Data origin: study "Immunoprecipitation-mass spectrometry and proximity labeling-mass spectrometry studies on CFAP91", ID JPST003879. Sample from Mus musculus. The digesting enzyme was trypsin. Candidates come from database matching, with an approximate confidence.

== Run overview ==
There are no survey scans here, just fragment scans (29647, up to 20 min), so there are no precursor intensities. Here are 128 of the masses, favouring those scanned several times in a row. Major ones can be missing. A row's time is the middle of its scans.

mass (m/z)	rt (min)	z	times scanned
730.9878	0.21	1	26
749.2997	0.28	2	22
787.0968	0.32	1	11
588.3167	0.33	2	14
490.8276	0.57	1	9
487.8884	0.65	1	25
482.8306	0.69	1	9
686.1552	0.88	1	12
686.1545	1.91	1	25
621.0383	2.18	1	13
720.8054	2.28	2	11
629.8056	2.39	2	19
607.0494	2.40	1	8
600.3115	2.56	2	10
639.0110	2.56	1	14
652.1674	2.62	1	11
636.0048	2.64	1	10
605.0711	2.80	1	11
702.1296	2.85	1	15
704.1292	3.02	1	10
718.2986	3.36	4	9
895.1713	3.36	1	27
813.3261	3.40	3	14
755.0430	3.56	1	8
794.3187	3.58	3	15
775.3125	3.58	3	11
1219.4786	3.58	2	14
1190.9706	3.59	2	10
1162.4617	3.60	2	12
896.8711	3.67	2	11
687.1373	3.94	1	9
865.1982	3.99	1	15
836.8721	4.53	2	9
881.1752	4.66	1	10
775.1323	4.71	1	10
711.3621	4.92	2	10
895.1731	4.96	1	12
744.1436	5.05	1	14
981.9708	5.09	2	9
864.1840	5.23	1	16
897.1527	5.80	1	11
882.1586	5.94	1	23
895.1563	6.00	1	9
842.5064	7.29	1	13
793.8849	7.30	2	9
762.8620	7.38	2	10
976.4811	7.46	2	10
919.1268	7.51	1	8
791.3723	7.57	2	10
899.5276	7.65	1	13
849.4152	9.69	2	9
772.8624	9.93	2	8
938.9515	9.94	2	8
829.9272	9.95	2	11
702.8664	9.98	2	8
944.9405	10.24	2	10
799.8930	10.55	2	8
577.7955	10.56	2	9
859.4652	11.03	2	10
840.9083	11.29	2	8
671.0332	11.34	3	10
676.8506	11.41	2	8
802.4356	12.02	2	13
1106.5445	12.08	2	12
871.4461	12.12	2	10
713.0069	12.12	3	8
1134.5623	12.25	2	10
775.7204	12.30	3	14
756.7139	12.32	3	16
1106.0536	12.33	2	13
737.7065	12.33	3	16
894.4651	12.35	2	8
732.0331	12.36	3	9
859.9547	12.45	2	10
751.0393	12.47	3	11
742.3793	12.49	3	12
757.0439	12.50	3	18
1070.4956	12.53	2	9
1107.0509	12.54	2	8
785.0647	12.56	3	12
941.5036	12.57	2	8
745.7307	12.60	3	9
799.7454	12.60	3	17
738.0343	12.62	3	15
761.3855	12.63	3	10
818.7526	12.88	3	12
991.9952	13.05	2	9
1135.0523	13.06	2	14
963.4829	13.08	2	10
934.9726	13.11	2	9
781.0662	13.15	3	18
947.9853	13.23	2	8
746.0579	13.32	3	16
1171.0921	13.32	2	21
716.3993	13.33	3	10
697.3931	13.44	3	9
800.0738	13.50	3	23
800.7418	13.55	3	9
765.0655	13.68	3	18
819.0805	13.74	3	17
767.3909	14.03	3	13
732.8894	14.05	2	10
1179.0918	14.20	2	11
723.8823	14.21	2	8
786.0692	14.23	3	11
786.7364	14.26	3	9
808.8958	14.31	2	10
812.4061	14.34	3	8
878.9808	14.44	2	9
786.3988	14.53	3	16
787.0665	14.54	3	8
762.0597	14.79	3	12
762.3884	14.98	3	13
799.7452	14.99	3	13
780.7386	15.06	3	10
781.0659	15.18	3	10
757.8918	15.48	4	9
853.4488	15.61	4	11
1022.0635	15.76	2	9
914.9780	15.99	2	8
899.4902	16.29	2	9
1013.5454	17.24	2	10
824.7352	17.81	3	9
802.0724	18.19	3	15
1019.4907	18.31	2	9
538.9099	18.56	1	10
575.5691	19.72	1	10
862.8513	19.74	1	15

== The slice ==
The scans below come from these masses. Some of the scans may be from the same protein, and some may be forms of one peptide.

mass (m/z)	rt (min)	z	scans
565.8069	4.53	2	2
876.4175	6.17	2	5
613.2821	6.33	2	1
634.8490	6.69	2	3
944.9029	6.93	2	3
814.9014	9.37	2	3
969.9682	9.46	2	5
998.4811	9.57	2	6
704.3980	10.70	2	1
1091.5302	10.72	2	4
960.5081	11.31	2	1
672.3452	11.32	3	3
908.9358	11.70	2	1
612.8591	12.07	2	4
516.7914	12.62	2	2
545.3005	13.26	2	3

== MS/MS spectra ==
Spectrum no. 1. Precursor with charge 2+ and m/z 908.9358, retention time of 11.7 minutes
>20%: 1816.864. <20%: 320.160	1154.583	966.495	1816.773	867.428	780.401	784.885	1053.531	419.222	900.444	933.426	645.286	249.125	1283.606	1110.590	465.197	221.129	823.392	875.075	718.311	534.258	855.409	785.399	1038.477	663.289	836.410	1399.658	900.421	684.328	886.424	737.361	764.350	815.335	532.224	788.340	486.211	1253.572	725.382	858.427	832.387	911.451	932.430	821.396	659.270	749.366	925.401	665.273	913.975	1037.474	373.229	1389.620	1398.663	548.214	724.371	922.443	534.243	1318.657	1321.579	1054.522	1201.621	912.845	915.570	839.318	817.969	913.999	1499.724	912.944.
Annotation:
780.401 → y6
867.428 → y7 +S
966.495 → y8 +V
1053.531 → y9 +S
1154.583 → y10 +T
1283.606 → y11 +E
1398.663 → y12 +D
749.366 → y13++ +V
784.885 → y14++ +A
858.427 → y15++ +F
249.125 → b2 +TF
320.160 → b3 +A
419.222 → b4 +V
534.258 → b5 +D
663.289 → b6 +E
764.350 → b7 +T
1037.474 → b10 +SVS
645.286 → b6-H2O
932.430 → b9-H2O
221.129 → a2
900.421 → p-NH3++
1816.864 → p
1399.658 → y12 13C
Peptide matches: {"TFAVDETSVSGYIYHK": 0.99}
Source protein: Regulator of nonsense transcripts 1 (Upf1, Q9EPU0)

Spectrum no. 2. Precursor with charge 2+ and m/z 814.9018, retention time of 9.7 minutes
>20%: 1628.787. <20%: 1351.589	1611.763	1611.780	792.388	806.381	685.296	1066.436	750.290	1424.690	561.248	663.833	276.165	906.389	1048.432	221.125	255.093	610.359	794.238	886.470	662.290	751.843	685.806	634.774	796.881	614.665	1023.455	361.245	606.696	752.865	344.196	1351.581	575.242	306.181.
Annotation:
361.245 → y3 +TLK
1424.690 → y12
750.290 → b6
906.389 → b7 +R
561.248 → b9++ +NT
634.774 → b10++ +F
685.296 → b11++ +T
1351.589 → b11-H2O
276.165 → a2
806.381 → p-NH3++
1628.787 → p
Peptide matches: {"[Carbamidomethyl]-FVSEDDRNTFTLK": 0.40}
Source protein: Heat shock 70 kDa protein 4 (Hspa4, Q61316), if the peptide is right

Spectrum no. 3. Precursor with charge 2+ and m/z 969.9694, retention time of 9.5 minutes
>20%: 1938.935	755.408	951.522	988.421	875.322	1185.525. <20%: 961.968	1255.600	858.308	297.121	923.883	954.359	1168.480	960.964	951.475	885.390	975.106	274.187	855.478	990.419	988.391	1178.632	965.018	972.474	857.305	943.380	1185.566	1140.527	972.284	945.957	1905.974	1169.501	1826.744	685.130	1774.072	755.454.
Annotation:
274.187 → y2 +VR
755.408 → y7
951.522 → y9 +PV
1178.632 → y11 +NI
875.322 → b8
988.421 → b9 +I
857.305 → b8-H2O
858.308 → b8-NH3
960.964 → p-H2O++
1938.935 → p
Peptide matches: {"QATQGDC[Carbamidomethyl]NIPVPPATDVR": 0.90}
Source protein: Diazepam-binding inhibitor-like 5 (Dbil5, O09035)

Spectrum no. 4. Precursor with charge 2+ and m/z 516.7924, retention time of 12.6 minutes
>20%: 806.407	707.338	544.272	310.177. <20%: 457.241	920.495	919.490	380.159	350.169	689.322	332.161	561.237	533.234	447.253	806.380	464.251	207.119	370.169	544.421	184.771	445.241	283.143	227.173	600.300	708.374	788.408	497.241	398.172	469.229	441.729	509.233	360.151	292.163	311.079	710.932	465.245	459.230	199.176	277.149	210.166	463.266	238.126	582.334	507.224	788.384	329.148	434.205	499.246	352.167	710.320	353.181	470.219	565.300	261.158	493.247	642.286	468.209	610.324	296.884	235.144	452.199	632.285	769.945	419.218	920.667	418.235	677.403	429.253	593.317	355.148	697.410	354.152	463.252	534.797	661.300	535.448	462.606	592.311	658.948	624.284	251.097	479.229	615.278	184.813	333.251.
Annotation:
310.177 → y2 +YK
457.241 → y3 +F
544.272 → y4 +S
707.338 → y5 +Y
806.407 → y6 +V
919.490 → y7 +L
227.173 → b2 +LL
292.163 → y2-H2O
689.322 → y5-H2O
788.408 → y6-H2O
332.161 → internal VYS-H2O
350.169 → internal VYS
380.159 → internal YSF-H2O
398.172 → internal YSF
463.252 → internal LVYS
497.241 → internal VYSF
561.237 → internal YSFY
920.495 → y7 13C
Peptide matches: {"LLVYSFYK": 0.99}
Source protein: Diazepam-binding inhibitor-like 5 (Dbil5, O09035)

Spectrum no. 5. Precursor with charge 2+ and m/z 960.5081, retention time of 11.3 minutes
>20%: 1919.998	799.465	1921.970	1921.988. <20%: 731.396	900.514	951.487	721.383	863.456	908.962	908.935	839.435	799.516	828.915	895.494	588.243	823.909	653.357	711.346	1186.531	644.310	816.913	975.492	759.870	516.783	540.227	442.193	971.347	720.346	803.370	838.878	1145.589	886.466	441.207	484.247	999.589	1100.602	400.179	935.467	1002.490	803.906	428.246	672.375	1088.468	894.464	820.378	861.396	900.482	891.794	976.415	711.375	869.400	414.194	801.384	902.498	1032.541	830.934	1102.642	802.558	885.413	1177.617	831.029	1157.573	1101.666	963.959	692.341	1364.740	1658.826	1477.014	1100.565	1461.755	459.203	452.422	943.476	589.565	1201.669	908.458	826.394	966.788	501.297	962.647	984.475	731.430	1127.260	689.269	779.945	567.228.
Annotation:
799.465 → y7
900.514 → y8 +T
999.589 → y9 +V
1201.669 → y11 +TT
1364.740 → y12 +Y
731.396 → y13++ +P
820.378 → b8
441.207 → b5-H2O
442.193 → b5-NH3
803.370 → b8-NH3
1002.490 → b10-H2O
951.487 → p-H2O++
1919.998 → p
653.357 → internal PQIINS
Peptide matches: {"LSGSNPYTTVTPQIINSK": 0.90}
Source protein: Alpha-actinin-4 (Actn4, P57780)

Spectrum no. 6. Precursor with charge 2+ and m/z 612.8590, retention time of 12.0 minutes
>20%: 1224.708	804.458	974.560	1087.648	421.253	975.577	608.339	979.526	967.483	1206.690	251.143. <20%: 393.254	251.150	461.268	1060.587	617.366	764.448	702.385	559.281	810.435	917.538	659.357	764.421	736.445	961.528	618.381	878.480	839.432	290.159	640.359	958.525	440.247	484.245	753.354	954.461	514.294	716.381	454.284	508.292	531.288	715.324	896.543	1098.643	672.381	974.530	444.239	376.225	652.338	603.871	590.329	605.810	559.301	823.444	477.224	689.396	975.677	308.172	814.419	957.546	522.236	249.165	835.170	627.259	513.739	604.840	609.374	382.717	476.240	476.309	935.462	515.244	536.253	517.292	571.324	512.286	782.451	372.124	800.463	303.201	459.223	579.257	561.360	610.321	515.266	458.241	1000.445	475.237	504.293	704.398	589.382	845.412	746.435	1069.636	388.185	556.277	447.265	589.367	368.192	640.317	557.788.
Annotation:
461.268 → y4
608.339 → y5 +F
804.458 → y7 +PV
917.538 → y8 +L
974.560 → y9 +G
1087.648 → y10 +L
251.150 → b2 +HL
308.172 → b3 +G
421.253 → b4 +L
617.366 → b6 +PV
764.448 → b7 +F
382.717 → b7++
878.480 → b8 +N
979.526 → b9 +T
444.239 → y4-NH3
590.329 → y5-H2O
689.396 → y6-H2O
957.546 → y9-NH3
1069.636 → y10-H2O
290.159 → b3-H2O
746.435 → b7-H2O
961.528 → b9-H2O
1060.587 → b10-H2O
531.288 → b10-NH3++
736.445 → a7
1224.708 → p
559.281 → internal PVFNT
Peptide matches: {"HLGLPVFNTVK": 0.99}
Source protein: Succinate--CoA ligase [ADP/GDP-forming] subunit alpha, mitochondrial (Suclg1, Q9WUM5)

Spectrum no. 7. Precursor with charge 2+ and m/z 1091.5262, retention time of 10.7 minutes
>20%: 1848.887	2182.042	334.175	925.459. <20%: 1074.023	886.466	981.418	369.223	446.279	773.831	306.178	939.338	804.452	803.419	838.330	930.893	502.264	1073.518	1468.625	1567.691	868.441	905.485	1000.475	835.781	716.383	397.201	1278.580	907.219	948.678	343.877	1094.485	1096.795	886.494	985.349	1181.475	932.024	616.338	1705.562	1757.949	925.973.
Annotation:
981.418 → y9
1278.580 → y12 +PTV
1567.691 → y15 +TST
1848.887 → y18 +PAI
334.175 → b2 +[Carbamidomethyl]-YL
502.264 → b4 +PA
803.419 → b7 +ITS
886.466 → b8-H2O
306.178 → a2
2182.042 → p
Peptide matches: {"[Carbamidomethyl]-YLPAITSTPTVNENDSSTSK": 0.40}
Source protein: Pericentriolar material 1 protein (Pcm1, Q9R0L6), if the peptide is right

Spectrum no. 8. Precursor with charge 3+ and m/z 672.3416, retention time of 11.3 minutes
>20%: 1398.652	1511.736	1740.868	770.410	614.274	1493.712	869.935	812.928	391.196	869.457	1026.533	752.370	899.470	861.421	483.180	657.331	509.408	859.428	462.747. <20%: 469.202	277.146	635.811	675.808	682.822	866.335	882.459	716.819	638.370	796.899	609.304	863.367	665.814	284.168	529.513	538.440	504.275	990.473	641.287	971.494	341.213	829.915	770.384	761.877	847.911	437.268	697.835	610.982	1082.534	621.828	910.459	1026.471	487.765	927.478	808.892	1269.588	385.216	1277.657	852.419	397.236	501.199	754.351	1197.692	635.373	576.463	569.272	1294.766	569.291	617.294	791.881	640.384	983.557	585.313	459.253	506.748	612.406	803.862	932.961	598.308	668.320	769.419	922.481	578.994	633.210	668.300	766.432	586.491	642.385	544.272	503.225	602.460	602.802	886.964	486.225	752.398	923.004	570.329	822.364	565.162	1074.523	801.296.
Annotation:
284.168 → y2 +HK
385.216 → y3 +T
657.331 → y6 +NSA
770.410 → y7 +L
1026.533 → y9 +QQ
1269.588 → y11 +NE
1398.652 → y12 +E
1511.736 → y13 +L
812.928 → y14++ +I
869.935 → y15++ +N
391.196 → b3 +YLN
504.275 → b4 +I
752.398 → y7-H2O
569.291 → y10-H2O++
1493.712 → y13-H2O
861.421 → y15-NH3++
971.494 → b8-H2O
Peptide matches: {"YLNILENEQQLNSATHK": 0.99}
Source protein: Pericentriolar material 1 protein (Pcm1, Q9R0L6)

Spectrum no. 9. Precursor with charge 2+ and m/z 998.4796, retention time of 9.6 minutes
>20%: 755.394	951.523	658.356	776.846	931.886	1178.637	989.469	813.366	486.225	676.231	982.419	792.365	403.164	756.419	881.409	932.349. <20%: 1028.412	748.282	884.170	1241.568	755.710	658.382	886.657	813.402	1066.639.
Annotation:
658.356 → y6
755.394 → y7 +P
951.523 → y9 +PV
1178.637 → y11 +NI
486.225 → b4
932.349 → b8
1241.568 → b11 +IPV
1028.412 → b9-NH3
989.469 → p-H2O++
Peptide matches: {"[Carbamidomethyl]-QATQGDC[Carbamidomethyl]NIPVPPATDVR": 0.40}
Source protein: Diazepam-binding inhibitor-like 5 (Dbil5, O09035), if the peptide is right

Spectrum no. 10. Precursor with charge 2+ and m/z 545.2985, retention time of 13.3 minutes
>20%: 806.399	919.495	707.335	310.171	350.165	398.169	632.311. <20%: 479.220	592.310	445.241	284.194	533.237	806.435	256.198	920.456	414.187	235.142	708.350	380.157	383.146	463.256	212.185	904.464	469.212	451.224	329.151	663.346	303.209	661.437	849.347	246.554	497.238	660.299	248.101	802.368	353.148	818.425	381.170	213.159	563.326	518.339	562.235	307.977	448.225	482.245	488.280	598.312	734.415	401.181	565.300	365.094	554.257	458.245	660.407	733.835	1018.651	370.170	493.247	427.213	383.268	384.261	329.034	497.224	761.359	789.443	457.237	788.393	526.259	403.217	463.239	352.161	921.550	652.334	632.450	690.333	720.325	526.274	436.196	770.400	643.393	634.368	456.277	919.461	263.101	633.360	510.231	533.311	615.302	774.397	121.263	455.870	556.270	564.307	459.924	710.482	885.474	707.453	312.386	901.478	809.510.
Against scan 4, this peptide measures about 57.01 Da heavier. Recurring here: scan 4's y2, y3, y5, y6 and y7. Moved by the same mass: that scan's b2 to 284.194.
Annotation:
310.171 → y2 +YK
457.237 → y3 +F
707.335 → y5 +YS
806.399 → y6 +V
919.495 → y7 +L
284.194 → b2 +[Carbamidomethyl]-LL
383.268 → b3 +V
633.360 → b5 +YS
526.259 → y4-H2O
788.393 → y6-H2O
901.478 → y7-H2O
256.198 → a2
350.165 → internal VYS
380.157 → internal YSF-H2O
398.169 → internal YSF
497.238 → internal VYSF
Peptide matches: {"[Carbamidomethyl]-LLVYSFYK": 0.80}
Source protein: Diazepam-binding inhibitor-like 5 (Dbil5, O09035), if the peptide is right

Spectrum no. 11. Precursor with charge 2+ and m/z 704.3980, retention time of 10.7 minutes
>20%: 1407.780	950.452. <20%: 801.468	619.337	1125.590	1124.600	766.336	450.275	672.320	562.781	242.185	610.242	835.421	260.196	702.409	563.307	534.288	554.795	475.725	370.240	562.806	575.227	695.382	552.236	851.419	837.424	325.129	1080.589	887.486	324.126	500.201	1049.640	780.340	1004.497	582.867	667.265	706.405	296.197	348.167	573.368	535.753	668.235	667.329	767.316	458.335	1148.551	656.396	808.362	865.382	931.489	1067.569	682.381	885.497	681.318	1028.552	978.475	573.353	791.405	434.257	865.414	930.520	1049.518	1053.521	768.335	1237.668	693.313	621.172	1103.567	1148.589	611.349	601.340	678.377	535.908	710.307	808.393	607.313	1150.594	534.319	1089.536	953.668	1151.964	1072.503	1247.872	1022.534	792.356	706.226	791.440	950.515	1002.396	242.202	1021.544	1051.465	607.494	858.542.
Annotation:
260.196 → y2 +IK
458.335 → y4 +VV
573.368 → y5 +D
702.409 → y6 +E
801.468 → y7 +V
930.520 → y8 +E
1067.569 → y9 +H
534.288 → y9++
1124.600 → y10 +G
562.806 → y10++
1237.668 → y11 +L
619.337 → y11++
607.313 → b5
835.421 → b7 +VE
950.452 → b8 +D
475.725 → b8++
1049.518 → b9 +V
1148.589 → b10 +V
242.185 → y2-H2O
695.382 → p-H2O++
1407.780 → p
563.307 → y10++ 13C
Peptide matches: {"[Carbamidomethyl]-LLGHEVEDVVIK": 0.85}
Source protein: Regulator of nonsense transcripts 1 (Upf1, Q9EPU0)

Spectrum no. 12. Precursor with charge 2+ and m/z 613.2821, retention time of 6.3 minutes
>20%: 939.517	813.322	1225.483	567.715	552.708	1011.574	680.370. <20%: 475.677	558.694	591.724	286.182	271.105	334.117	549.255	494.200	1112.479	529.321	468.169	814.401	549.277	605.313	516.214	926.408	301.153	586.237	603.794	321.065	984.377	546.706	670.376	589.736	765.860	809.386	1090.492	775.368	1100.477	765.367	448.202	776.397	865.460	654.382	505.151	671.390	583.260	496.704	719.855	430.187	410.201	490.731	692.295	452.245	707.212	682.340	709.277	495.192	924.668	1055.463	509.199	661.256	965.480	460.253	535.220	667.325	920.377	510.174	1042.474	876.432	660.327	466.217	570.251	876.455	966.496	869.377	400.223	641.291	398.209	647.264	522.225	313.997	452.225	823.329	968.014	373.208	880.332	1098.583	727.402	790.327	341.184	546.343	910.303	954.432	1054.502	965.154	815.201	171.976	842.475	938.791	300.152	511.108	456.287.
Annotation:
448.202 → y4
813.322 → y7 +YDS
926.408 → y8 +L
1055.463 → y9 +E
1112.479 → y10 +G
300.152 → b3 +LGE
301.153 → y3-H2O
430.187 → y4-H2O
Peptide matches: {"LGELYDSEGDK": 0.90}
Source protein: Intraflagellar transport protein 88 homolog (Ift88, Q61371)

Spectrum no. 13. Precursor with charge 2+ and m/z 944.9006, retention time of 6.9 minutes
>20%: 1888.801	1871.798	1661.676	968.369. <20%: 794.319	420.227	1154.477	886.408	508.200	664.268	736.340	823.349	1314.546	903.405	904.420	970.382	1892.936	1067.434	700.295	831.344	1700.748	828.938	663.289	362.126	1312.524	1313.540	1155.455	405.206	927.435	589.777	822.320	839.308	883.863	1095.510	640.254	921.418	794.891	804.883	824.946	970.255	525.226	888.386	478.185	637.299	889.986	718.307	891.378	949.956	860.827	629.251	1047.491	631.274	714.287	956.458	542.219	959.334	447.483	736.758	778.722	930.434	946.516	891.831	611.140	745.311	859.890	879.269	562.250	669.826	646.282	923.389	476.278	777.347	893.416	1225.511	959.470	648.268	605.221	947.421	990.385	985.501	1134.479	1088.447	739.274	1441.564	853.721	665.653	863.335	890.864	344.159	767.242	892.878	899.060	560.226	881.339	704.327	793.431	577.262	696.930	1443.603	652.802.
Annotation:
794.319 → y6
881.339 → y7 +S
968.369 → y8 +S
1067.434 → y9 +V
1154.477 → y10 +S
1225.511 → y11 +A
1661.676 → y15
831.344 → y15++
577.262 → b5
921.418 → b9
1095.510 → b11 +SS
863.335 → y7-H2O
525.226 → y9-H2O++
648.268 → y12-NH3++
560.226 → b5-NH3
646.282 → b6-H2O
718.307 → b7-NH3
903.405 → b9-H2O
904.420 → b9-NH3
1888.801 → p
Peptide matches: {"NIGYESASVSSTC[Carbamidomethyl]EPC[Carbamidomethyl]K": 0.99}
Source protein: Pericentriolar material 1 protein (Pcm1, Q9R0L6)

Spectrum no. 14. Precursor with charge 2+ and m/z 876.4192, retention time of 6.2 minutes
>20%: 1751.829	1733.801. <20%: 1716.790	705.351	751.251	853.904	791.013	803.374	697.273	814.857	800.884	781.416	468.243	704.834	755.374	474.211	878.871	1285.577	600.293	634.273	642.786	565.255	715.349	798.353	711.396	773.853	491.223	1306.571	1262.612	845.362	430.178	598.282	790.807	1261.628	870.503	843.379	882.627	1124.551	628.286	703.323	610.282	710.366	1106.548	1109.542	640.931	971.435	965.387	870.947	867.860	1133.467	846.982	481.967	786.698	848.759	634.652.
Annotation:
468.243 → y4
710.366 → y6 +LE
781.416 → y7 +A
1124.551 → y10 +SQQ
1261.628 → y11 +H
704.834 → y12++ +F
755.374 → y13++ +T
491.223 → b4
628.286 → b5 +H
843.379 → b7 +SQ
971.435 → b8 +Q
803.374 → b14++
1106.548 → y10-H2O
610.282 → b5-H2O
600.293 → a5
1751.829 → p
Peptide matches: {"[Carbamidomethyl]-QGTFHSQQALEYGTK": 0.40}
Source protein: Succinate--CoA ligase [ADP/GDP-forming] subunit alpha, mitochondrial (Suclg1, Q9WUM5), if the peptide is right

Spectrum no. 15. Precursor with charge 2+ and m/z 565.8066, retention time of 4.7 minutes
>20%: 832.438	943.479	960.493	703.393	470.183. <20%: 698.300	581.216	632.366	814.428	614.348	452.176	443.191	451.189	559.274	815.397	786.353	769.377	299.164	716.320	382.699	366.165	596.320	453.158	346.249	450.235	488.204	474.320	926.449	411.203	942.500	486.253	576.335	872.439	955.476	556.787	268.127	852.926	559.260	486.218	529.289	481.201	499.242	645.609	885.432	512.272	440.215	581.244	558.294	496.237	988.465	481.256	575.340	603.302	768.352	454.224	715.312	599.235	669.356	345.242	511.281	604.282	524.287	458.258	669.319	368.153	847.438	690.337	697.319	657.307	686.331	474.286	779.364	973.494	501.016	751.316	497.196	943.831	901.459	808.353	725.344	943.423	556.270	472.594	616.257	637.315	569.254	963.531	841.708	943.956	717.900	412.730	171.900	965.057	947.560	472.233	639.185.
Annotation: none
Peptide matches: unassigned

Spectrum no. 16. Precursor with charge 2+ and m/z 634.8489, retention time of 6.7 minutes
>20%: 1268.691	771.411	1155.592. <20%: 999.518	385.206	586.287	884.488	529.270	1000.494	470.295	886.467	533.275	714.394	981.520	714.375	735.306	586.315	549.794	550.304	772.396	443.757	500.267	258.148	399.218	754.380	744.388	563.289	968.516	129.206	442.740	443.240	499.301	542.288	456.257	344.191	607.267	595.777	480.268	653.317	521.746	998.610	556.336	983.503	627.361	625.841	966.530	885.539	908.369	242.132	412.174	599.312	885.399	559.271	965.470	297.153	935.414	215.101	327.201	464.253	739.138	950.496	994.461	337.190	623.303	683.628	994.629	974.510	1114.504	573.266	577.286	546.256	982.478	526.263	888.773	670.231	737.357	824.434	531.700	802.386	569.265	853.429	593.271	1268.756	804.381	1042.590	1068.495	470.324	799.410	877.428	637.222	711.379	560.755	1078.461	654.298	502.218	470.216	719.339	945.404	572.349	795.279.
Annotation:
529.270 → y4
586.287 → y5 +G
714.394 → y6 +K
771.411 → y7 +G
884.488 → y8 +I
999.518 → y9 +D
500.267 → y9++
549.794 → y10++ +V
1155.592 → y11 +G
385.206 → b4
966.530 → b10
569.265 → y5-NH3
754.380 → y7-NH3
981.520 → y9-H2O
982.478 → y9-NH3
625.841 → p-H2O++
1268.691 → p
Peptide matches: {"LGVDIGKGPEQR": 0.99}
Source protein: ADP/ATP translocase 4 (Slc25a31, Q3V132)

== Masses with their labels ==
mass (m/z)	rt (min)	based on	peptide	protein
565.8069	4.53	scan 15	unknown	-
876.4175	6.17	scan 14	[Carbamidomethyl]-QGTFHSQQALEYGTK (only a guess)	Suclg1, if the peptide is right
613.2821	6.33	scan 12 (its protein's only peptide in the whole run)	LGELYDSEGDK	Ift88 (rests on one peptide)
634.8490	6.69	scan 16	LGVDIGKGPEQR	Slc25a31
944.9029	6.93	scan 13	NIGYESASVSSTC[Carbamidomethyl]EPC[Carbamidomethyl]K	Pcm1
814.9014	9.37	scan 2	[Carbamidomethyl]-FVSEDDRNTFTLK (only a guess)	Hspa4, if the peptide is right
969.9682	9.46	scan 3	QATQGDC[Carbamidomethyl]NIPVPPATDVR	Dbil5
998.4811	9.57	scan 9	[Carbamidomethyl]-QATQGDC[Carbamidomethyl]NIPVPPATDVR (only a guess)	Dbil5, if the peptide is right
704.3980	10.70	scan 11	[Carbamidomethyl]-LLGHEVEDVVIK	Upf1
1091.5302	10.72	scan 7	[Carbamidomethyl]-YLPAITSTPTVNENDSSTSK (only a guess)	Pcm1, if the peptide is right
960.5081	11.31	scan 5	LSGSNPYTTVTPQIINSK	Actn4
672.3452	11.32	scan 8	YLNILENEQQLNSATHK	Pcm1
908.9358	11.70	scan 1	TFAVDETSVSGYIYHK	Upf1
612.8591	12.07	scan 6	HLGLPVFNTVK	Suclg1
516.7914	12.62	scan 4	LLVYSFYK	Dbil5
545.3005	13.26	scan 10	[Carbamidomethyl]-LLVYSFYK (uncertain)	Dbil5, if the peptide is right

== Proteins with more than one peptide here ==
- Scans 1 and 11: 2 peptides of Regulator of nonsense transcripts 1 (Upf1, Q9EPU0). These scans cover residues 435-462 of its 1124 residues.
- Scans 3 and 4: 2 peptides of Diazepam-binding inhibitor-like 5 (Dbil5, O09035). These scans cover residues 26-51 of its 87 residues. Scans 9 and 10 may belong here too.
- Scans 8 and 13: 2 peptides of Pericentriolar material 1 protein (Pcm1, Q9R0L6). These scans cover residues 1310-1326 and 1874-1890 of its 2025 residues. Scan 7 may belong here too.